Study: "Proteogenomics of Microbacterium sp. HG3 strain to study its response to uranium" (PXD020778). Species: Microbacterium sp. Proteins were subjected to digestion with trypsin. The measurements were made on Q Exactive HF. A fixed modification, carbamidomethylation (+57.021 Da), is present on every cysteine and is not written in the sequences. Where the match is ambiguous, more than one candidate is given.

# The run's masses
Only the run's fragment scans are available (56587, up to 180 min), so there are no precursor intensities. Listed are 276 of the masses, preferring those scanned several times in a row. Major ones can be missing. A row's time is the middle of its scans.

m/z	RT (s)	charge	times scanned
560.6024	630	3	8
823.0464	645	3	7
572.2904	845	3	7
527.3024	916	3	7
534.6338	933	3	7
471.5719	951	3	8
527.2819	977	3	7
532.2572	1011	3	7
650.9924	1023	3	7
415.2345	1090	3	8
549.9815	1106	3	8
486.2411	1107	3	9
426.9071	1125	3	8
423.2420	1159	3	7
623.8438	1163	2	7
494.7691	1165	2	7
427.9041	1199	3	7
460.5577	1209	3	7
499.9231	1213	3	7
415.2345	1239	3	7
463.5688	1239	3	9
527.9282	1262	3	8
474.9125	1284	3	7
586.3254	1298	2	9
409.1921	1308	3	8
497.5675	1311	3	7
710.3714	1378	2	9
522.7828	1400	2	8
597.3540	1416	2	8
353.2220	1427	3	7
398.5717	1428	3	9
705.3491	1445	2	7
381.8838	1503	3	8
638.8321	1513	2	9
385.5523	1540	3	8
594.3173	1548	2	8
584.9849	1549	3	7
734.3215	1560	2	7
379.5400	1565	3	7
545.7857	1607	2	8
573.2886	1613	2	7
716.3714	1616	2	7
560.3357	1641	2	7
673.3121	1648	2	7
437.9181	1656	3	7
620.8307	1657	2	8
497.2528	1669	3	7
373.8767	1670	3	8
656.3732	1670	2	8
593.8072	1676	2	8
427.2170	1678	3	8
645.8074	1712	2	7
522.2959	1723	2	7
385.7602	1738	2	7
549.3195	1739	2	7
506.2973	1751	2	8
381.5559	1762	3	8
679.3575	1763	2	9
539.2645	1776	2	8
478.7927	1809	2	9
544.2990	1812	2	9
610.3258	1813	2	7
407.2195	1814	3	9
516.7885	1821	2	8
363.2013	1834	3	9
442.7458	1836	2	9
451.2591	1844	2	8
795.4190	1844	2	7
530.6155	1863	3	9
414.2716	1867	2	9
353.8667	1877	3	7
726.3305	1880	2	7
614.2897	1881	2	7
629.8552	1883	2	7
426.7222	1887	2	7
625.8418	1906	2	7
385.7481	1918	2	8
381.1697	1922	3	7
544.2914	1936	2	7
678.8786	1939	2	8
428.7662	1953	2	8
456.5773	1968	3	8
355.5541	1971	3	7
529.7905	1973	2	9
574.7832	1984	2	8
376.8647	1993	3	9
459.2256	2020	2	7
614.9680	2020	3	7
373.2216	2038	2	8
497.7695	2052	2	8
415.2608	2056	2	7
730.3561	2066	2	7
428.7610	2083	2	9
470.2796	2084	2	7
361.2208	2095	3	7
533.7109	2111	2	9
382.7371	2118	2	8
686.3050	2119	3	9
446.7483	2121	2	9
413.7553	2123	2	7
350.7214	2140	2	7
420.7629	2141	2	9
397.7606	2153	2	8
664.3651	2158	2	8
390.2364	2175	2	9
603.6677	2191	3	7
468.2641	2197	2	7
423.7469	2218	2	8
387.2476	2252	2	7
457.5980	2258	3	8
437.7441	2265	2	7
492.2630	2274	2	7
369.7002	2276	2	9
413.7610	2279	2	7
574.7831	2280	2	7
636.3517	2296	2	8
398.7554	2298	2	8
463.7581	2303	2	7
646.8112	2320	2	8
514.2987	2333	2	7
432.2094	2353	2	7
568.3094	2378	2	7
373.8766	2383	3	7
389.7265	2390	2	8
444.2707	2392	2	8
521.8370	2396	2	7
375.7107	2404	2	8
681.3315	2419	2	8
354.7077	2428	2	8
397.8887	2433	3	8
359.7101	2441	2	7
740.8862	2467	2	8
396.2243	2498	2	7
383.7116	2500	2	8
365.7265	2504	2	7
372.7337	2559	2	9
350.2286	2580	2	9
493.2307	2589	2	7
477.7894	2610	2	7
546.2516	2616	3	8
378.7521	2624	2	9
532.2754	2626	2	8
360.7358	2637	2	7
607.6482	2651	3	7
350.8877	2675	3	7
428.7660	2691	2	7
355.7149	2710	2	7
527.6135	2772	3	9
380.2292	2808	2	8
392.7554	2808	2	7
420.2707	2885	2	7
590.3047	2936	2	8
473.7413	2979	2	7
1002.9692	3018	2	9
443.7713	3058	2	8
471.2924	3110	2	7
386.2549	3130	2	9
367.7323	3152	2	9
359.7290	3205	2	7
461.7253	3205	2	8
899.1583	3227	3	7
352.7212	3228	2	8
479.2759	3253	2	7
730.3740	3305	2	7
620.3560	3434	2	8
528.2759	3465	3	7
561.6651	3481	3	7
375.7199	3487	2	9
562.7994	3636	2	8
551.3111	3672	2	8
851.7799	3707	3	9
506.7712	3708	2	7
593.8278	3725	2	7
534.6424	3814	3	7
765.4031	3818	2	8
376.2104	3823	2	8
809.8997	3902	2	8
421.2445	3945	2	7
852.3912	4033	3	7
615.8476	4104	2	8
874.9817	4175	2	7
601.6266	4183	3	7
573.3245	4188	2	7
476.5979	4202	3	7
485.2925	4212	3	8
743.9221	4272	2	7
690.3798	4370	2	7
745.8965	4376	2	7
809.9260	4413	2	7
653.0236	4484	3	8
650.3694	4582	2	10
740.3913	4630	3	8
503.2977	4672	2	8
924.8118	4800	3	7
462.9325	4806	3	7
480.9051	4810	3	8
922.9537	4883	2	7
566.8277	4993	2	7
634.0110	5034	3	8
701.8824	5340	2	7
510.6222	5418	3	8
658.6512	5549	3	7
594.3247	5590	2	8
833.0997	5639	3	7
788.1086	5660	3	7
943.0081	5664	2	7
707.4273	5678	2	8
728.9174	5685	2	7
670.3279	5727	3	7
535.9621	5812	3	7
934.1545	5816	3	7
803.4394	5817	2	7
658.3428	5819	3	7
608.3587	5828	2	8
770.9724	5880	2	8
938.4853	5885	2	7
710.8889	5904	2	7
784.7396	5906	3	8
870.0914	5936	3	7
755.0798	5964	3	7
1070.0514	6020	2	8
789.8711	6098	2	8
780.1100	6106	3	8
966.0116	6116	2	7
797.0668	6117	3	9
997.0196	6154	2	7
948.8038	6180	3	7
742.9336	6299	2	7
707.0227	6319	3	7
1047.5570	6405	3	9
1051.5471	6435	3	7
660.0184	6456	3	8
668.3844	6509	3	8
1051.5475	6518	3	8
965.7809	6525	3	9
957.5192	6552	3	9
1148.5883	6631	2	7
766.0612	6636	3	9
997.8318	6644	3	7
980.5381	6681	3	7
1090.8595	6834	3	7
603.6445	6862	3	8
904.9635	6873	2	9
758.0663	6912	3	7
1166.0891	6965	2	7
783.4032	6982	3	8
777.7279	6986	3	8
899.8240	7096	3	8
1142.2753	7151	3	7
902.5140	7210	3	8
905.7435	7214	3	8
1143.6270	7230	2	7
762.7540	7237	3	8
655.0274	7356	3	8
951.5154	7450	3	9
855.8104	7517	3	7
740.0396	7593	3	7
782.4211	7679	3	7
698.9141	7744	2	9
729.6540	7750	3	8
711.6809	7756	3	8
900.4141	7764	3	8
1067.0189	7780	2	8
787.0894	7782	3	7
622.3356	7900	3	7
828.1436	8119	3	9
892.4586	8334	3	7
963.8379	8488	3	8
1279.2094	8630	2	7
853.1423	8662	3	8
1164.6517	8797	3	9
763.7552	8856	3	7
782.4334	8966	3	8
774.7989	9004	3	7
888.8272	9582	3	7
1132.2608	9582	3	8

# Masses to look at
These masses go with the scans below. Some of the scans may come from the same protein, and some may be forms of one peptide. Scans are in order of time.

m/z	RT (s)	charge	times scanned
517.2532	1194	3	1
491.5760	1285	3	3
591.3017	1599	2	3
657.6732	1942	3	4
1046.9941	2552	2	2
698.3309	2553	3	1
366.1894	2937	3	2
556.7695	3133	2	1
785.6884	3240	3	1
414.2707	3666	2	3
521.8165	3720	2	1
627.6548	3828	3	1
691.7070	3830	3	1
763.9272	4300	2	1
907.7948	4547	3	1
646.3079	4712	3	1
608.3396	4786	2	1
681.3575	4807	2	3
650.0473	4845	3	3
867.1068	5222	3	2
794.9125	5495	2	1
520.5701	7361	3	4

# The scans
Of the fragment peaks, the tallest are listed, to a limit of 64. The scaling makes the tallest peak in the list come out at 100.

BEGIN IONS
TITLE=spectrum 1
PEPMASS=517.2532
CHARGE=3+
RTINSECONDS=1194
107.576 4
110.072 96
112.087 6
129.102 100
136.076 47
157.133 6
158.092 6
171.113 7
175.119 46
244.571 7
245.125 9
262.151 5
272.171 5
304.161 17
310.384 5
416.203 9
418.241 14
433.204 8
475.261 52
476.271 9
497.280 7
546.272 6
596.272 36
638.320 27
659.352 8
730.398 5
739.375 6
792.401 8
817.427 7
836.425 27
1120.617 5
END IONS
Candidates:
1. M(+15.99)RLELASHYEER	very high
Assigned peaks:
immonium H: 110.072
immonium R-17: 112.087
immonium Y: 136.076
y1-17: 158.092
y1: 175.119
y2: 304.161
y3: 433.204
b4: 546.272
y4: 596.272
b5: 659.352
b6: 730.398
b7: 817.427

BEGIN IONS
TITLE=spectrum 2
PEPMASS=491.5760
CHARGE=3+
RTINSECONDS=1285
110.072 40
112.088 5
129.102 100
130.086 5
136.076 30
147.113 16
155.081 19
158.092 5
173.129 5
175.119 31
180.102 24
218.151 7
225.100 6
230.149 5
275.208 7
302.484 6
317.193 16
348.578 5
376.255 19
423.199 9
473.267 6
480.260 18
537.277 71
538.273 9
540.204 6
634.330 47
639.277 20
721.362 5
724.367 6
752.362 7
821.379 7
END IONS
Candidates:
1. VDAHSELSPGYAAR	very high
Assigned peaks:
immonium H: 110.072
immonium R-17: 112.088
immonium Y: 136.076
int(PG): 155.081
y1-17: 158.092
y1: 175.119
int(HS): 225.100
y3: 317.193
b4: 423.199
y4: 480.260
y5: 537.277
y6: 634.330
b6: 639.277
y7: 721.362
a7: 724.367
b7: 752.362
b8-18: 821.379

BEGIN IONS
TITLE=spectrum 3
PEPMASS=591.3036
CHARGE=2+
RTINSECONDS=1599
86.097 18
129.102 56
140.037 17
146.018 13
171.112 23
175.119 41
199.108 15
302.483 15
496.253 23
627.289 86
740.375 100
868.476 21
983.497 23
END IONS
Candidates:
1. TPDKLMSYAR	very high
Assigned peaks:
immonium L/I: 86.097
a2: 171.112
y1: 175.119
b2: 199.108
y4: 496.253
y5: 627.289
y6: 740.375
y7: 868.476
y8: 983.497

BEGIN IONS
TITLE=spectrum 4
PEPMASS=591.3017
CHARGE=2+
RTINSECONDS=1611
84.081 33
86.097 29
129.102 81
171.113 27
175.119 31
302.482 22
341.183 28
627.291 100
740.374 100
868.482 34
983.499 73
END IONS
Same precursor as scan 3 and at about the same time. Shared peaks include that scan's y1, y5, y6 and y8.
Candidates:
1. TPDKLMSYAR	very high
Assigned peaks:
immonium K-17: 84.081
immonium L/I: 86.097
a2: 171.113
y1: 175.119
int(PDK): 341.183
y5: 627.291
y6: 740.374
y8: 983.499

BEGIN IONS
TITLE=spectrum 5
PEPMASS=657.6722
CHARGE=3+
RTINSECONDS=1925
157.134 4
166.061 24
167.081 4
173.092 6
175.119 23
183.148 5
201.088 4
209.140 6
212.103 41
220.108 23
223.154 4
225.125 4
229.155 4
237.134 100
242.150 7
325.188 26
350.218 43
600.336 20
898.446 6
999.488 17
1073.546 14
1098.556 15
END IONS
Candidates: unidentified

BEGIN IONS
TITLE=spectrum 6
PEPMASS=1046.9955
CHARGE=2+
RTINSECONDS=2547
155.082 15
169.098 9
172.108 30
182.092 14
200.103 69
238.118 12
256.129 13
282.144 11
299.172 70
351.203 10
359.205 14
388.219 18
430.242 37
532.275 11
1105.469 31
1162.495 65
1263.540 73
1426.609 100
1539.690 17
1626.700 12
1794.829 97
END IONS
Candidates:
1. QAVPASIYTGPSSDSSDAPSR	very high
Assigned peaks:
int(GP): 155.082
int(PA): 169.098
a2: 172.108
b2-18: 182.092
b2: 200.103
int(PAS-18): 238.118
int(PAS): 256.129
b3-17: 282.144
b3: 299.172
y3: 359.205
y4: 430.242
int(PASIY): 532.275
y11: 1105.469
y12: 1162.495
y13: 1263.540
y14: 1426.609
y15: 1539.690
y18: 1794.829

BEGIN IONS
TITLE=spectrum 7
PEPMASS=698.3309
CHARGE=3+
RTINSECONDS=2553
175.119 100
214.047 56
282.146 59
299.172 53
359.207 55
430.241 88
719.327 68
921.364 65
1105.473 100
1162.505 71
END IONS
The same neutral mass as scan 6, in a different charge state and at about the same time. Recurring here: that scan's b3, y3, y4, y11 and y12.
Candidates:
1. QAVPASIYTGPSSDSSDAPSR	high
Assigned peaks:
y1: 175.119
b3-17: 282.146
b3: 299.172
y3: 359.207
y4: 430.241
y7: 719.327
y11: 1105.473
y12: 1162.505

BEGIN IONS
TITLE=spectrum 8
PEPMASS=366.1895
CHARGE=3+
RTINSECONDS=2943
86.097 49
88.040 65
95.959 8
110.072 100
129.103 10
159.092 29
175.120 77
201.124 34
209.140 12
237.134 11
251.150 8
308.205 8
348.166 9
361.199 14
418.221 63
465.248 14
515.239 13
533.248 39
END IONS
Candidates:
1. DLHVVDGWR	very high
Assigned peaks:
immonium L/I: 86.097
a1: 88.040
immonium H: 110.072
immonium W: 159.092
y1: 175.120
a2: 201.124
int(HV-28): 209.140
int(HV): 237.134
int(LH): 251.150
b3-18: 348.166
y2: 361.199
y3: 418.221
b4: 465.248
y4-18: 515.239
y4: 533.248

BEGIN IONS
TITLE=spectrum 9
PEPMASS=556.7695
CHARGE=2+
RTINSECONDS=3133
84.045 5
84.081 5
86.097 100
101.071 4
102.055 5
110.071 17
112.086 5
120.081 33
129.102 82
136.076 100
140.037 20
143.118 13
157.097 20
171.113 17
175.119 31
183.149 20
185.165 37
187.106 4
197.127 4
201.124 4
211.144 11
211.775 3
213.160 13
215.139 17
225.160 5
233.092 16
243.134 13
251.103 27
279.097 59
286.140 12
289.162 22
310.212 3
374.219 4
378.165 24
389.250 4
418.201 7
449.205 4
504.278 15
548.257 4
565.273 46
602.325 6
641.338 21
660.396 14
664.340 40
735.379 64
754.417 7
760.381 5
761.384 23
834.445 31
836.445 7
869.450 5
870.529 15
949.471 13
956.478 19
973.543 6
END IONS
Candidates:
1. YDVAVFENR	high
Assigned peaks:
immonium E-18: 84.045
immonium E: 102.055
immonium R-17: 112.086
immonium F: 120.081
immonium Y: 136.076
int(VA-28): 143.118
int(VA): 171.113
y1: 175.119
a2: 251.103
b2: 279.097
int(DVA): 286.140
y2: 289.162
b3: 378.165
y3: 418.201
b4: 449.205
precursor-17^2: 548.257
y4: 565.273
y5: 664.340
y6: 735.379
y7: 834.445
y8: 949.471

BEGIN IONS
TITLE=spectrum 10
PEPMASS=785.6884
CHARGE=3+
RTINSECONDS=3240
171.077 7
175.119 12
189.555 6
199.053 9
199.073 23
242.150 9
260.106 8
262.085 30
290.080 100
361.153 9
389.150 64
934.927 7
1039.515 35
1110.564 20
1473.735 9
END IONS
Candidates:
1. CEVVCFSPEHAGSFGTQSVTR	high
Assigned peaks:
y1: 175.119
int(VC): 260.106
a2: 262.085
b2: 290.080
a3: 361.153
b3: 389.150
y10: 1039.515
y11: 1110.564

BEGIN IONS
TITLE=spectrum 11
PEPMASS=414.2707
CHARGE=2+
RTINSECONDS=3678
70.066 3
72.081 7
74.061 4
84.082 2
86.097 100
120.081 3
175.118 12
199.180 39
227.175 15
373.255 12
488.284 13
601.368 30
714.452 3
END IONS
Candidates:
1. LLIDVVR	very high
Assigned peaks:
immonium V: 72.081
immonium L/I: 86.097
y1: 175.118
a2: 199.180
b2: 227.175
y3: 373.255
y4: 488.284
y5: 601.368
y6: 714.452

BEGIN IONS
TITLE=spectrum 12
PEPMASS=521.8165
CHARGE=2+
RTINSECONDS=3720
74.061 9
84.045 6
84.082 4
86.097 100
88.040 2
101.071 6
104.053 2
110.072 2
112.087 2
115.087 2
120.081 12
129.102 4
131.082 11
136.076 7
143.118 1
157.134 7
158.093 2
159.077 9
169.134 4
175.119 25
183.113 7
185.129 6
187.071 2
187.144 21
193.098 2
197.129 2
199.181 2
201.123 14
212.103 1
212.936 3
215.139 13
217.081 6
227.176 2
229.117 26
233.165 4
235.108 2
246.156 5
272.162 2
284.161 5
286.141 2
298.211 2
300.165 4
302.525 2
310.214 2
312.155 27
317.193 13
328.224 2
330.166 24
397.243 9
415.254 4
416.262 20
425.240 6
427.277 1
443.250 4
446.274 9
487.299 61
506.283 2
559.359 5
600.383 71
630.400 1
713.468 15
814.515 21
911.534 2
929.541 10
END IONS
Candidates:
1. LDTLLAVAAR	very high
Assigned peaks:
immonium T: 74.061
immonium L/I: 86.097
immonium D: 88.040
immonium R-17: 112.087
int(LA-28): 157.134
y1-17: 158.093
y1: 175.119
int(LA): 185.129
int(TL-28): 187.144
int(TL-18): 197.129
int(LL-28): 199.181
a2: 201.123
int(TL): 215.139
int(DT): 217.081
int(LL): 227.176
b2: 229.117
y2: 246.156
int(LLA): 298.211
y3-17: 300.165
int(TLL-18): 310.214
b3-18: 312.155
y3: 317.193
int(TLL): 328.224
b3: 330.166
a4: 415.254
y4: 416.262
b4-18: 425.240
b4: 443.250
y5: 487.299
y6: 600.383
y7: 713.468
y8: 814.515
y9-18: 911.534
y9: 929.541

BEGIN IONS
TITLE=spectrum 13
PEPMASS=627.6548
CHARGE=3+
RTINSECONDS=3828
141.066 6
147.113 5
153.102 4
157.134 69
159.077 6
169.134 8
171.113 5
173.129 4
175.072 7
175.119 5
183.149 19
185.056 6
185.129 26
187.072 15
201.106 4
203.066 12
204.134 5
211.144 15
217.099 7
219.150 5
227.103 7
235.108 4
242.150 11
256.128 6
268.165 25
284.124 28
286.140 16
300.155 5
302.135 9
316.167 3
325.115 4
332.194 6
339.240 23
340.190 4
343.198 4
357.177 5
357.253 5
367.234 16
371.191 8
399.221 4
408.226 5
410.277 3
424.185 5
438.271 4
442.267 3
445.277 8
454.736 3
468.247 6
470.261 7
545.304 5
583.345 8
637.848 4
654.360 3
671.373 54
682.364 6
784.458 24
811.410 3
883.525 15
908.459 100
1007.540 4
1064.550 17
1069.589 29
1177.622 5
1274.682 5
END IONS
Candidates:
1. DSVFSAPLGVPEHAEVAR	very high
Assigned peaks:
a2: 175.072
y1: 175.119
b2-18: 185.056
b2: 203.066
int(SAP): 256.128
int(PLG): 268.165
b3-18: 284.124
int(AEV): 300.155
b3: 302.135
int(PLGV): 367.234
y8^2: 454.736
y5: 545.304
y12^2: 637.848
y6: 682.364
y7: 811.410
y8: 908.459
y10: 1064.550
y11: 1177.622
y12: 1274.682
Probably co-isolated: AIGEVLPELQGK (2+, m/z 627.36): y1 147.113, b2 185.129, y2 204.134, b3 242.150, y3 332.194, b4 371.191, y4 445.277, b5 470.261, b6 583.345, y6 671.373, y7 784.458, y8 883.525, y10 1069.589

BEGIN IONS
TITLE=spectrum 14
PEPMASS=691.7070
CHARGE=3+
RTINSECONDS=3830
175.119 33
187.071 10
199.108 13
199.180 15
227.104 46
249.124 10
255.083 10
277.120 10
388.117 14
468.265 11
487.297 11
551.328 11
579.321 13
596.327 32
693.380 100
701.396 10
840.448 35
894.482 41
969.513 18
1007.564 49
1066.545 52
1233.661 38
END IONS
Candidates:
1. LINTHPAFLPEFPGAHGVR	high
Assigned peaks:
y1: 175.119
int(PE-28): 199.108
a2: 199.180
int(PE): 227.104
int(EF-28): 249.124
int(EF): 277.120
y4: 468.265
a5: 551.328
b5: 579.321
y6: 596.327
y7: 693.380
y8: 840.448
b8: 894.482
b9: 1007.564
y10: 1066.545
b11: 1233.661

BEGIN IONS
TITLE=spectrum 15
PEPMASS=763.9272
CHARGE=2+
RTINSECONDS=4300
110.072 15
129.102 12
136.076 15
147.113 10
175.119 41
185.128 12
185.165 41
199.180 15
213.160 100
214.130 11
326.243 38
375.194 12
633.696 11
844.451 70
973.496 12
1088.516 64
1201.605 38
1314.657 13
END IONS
Candidates:
1. VLLLDEPTSAIAER	very high
Assigned peaks:
y1: 175.119
int(AI): 185.128
a2: 185.165
b2: 213.160
b3: 326.243
y3: 375.194
y8: 844.451
y9: 973.496
y10: 1088.516
y11: 1201.605

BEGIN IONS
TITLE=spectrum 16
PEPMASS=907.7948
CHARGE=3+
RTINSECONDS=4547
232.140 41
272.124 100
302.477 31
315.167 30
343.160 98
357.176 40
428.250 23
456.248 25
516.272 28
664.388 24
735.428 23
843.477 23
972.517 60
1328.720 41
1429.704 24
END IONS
Candidates:
1. GVDALYDSPTPYIAAWHQAPVHVGR at M+1	high
Assigned peaks:
y2: 232.140
b3: 272.124
a4: 315.167
b4: 343.160
a5: 428.250
b5: 456.248
y6: 664.388
y7: 735.428

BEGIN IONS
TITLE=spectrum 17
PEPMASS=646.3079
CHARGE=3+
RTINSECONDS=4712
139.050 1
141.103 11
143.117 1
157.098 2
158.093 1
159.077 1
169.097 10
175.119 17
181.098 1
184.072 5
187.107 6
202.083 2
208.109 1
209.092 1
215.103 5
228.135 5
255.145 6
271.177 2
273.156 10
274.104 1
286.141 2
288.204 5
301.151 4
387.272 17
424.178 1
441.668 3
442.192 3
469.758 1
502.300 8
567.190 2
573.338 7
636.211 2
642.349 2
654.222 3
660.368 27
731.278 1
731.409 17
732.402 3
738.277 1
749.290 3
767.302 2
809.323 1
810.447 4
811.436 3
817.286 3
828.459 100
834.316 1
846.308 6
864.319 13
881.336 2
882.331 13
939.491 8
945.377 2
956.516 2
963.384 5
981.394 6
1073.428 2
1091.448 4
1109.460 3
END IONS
Candidates: not identified

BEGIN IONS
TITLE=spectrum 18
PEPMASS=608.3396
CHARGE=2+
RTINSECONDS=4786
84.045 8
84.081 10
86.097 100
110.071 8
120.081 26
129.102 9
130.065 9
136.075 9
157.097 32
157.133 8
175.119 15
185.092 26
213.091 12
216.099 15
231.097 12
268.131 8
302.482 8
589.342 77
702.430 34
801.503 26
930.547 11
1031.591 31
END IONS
Candidates:
1. SPTEVLPLFGR	very high
Assigned peaks:
immonium E-18: 84.045
immonium L/I: 86.097
immonium F: 120.081
a2: 157.097
y1: 175.119
b2: 185.092
int(TE): 231.097
b3-18: 268.131
y5: 589.342
y6: 702.430
y7: 801.503
y8: 930.547
y9: 1031.591

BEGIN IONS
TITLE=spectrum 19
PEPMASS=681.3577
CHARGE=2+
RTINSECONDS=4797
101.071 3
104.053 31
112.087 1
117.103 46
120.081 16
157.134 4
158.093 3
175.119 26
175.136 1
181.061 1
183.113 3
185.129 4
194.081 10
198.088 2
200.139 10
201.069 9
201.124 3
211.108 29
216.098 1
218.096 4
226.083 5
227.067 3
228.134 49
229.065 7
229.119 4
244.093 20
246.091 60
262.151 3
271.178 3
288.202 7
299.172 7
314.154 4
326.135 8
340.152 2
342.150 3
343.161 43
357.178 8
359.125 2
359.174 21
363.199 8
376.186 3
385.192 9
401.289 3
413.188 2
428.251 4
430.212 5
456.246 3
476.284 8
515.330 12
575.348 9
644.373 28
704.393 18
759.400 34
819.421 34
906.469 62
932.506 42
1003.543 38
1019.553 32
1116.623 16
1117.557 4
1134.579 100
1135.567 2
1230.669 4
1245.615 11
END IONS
Candidates:
1. MNLALDEVLTSR	very high
Assigned peaks:
immonium M: 104.053
immonium R-17: 112.087
y1-17: 158.093
y1: 175.119
a2: 218.096
b2-17: 229.065
b2: 246.091
y2: 262.151
int(NLA): 299.172
b3-17: 342.150
b3: 359.174
y3: 363.199
b4-17: 413.188
b4: 430.212
y4: 476.284
y5: 575.348
y6: 704.393
y7: 819.421
y8: 932.506
y9: 1003.543
y10: 1116.623
y11: 1230.669
Probably co-isolated: VQDLFDENILR (2+, m/z 681.36): b2 228.134, y2 288.202, b3 343.161, y3 401.289, b4 456.246, y4 515.330, y5 644.373, y6 759.400, y7 906.469, y8 1019.553, y9 1134.579

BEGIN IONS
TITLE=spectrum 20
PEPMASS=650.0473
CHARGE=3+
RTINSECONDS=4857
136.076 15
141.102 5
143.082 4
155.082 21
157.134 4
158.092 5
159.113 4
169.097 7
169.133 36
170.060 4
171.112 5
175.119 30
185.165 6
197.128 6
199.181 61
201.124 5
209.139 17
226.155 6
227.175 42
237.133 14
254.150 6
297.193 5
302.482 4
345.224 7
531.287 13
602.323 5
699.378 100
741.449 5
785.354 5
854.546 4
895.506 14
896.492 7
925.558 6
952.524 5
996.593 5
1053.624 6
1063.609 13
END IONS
Candidates:
1. GTLLKDIIAAGPVPAADAVR	very high
Assigned peaks:
int(PA-28): 141.102
int(AA): 143.082
int(GP): 155.082
y1-17: 158.092
int(PA): 169.097
int(PV-28): 169.133
int(AV): 171.112
y1: 175.119
int(PV): 197.128
int(LL-28): 199.181
int(LL): 227.175
b3-18: 254.150
y3: 345.224
y5: 531.287
y6: 602.323
y7: 699.378
b7: 741.449
b8: 854.546
y9: 895.506
b9: 925.558
y10: 952.524
b10: 996.593
b11: 1053.624

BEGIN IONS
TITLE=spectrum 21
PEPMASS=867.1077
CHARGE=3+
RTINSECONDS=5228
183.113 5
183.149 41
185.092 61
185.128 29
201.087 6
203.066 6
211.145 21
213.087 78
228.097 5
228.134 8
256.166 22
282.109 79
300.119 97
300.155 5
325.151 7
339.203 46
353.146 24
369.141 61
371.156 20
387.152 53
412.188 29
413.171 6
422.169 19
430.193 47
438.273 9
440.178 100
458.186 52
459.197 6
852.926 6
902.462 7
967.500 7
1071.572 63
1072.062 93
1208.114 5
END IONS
Candidates:
1. SPDSAPLQVMACENAIGATELLRR	high
Assigned peaks:
int(PL-28): 183.149
b2: 185.092
int(AI): 185.128
int(DS): 203.066
int(PL): 211.145
int(PD): 213.087
int(QV): 228.134
b3-18: 282.109
b3: 300.119
int(PLQ): 339.203
b4-18: 369.141
int(PDSA): 371.156
b4: 387.152
a5: 430.193
int(PLQV): 438.273
b5-18: 440.178
b5: 458.186
y15^2: 852.926
y16^2: 902.462
y19^2: 1071.572
y22^2: 1208.114

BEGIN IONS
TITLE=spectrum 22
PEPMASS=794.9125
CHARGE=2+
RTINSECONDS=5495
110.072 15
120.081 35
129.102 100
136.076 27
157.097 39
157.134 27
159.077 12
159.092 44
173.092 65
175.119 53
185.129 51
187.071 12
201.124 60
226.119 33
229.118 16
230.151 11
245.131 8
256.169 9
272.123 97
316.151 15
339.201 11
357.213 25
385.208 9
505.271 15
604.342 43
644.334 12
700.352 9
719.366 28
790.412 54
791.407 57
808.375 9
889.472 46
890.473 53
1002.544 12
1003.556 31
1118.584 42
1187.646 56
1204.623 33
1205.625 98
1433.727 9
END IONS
Candidates:
1. GVDISDLVADVGTTAR	very high
Assigned peaks:
a2: 129.102
b2: 157.097
y1: 175.119
b3: 272.123
int(DIS): 316.151
a4: 357.213
b4: 385.208
y5: 505.271
y6: 604.342
b7: 700.352
y7: 719.366
y8: 790.412
y9: 889.472
y10: 1002.544
y12: 1204.623

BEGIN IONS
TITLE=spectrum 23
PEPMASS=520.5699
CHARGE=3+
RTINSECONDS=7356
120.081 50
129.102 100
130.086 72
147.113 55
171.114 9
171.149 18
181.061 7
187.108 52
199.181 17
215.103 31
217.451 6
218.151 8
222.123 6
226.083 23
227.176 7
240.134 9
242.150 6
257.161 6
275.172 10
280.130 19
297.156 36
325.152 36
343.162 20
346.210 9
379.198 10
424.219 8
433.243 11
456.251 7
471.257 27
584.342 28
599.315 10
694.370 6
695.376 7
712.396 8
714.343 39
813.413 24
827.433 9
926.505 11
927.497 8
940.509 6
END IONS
Candidates: no peptide assigned

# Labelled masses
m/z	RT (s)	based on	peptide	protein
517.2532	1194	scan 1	M(+15.99)RLELASHYEER	-
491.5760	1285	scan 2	VDAHSELSPGYAAR	-
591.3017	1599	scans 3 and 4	TPDKLMSYAR	purE
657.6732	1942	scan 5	no label	-
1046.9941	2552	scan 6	QAVPASIYTGPSSDSSDAPSR	-
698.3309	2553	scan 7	QAVPASIYTGPSSDSSDAPSR	-
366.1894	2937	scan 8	DLHVVDGWR	-
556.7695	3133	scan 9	YDVAVFENR	galT
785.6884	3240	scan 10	CEVVCFSPEHAGSFGTQSVTR	galT
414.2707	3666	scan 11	LLIDVVR	purN
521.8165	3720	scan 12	LDTLLAVAAR	-
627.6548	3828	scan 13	DSVFSAPLGVPEHAEVAR	-
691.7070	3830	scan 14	LINTHPAFLPEFPGAHGVR	purN
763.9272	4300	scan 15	VLLLDEPTSAIAER	-
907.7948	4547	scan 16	GVDALYDSPTPYIAAWHQAPVHVGR at M+1	galT
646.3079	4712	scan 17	no label	-
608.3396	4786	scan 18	SPTEVLPLFGR	-
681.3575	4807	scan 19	MNLALDEVLTSR	Biotin/lipoate A/B protein ligase family protein (A0AAJ5VAB9)
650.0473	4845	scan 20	GTLLKDIIAAGPVPAADAVR	-
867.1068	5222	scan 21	SPDSAPLQVMACENAIGATELLRR	-
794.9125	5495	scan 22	GVDISDLVADVGTTAR	-
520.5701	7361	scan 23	no label	-

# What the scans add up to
- Scans 9, 10 and 16: 3 peptides of Galactose-1-phosphate uridylyltransferase (galT, A0A4Y4BC72, Microbacterium maritypicum). These scans cover residues 124-132, 175-195 and 331-355 of its 418 residues.
- Scans 11 and 14: 2 peptides of Phosphoribosylglycinamide formyltransferase (purN, A0ACD4B9G1, Microbacterium maritypicum). These scans cover residues 104-122 and 176-182 of its 195 residues.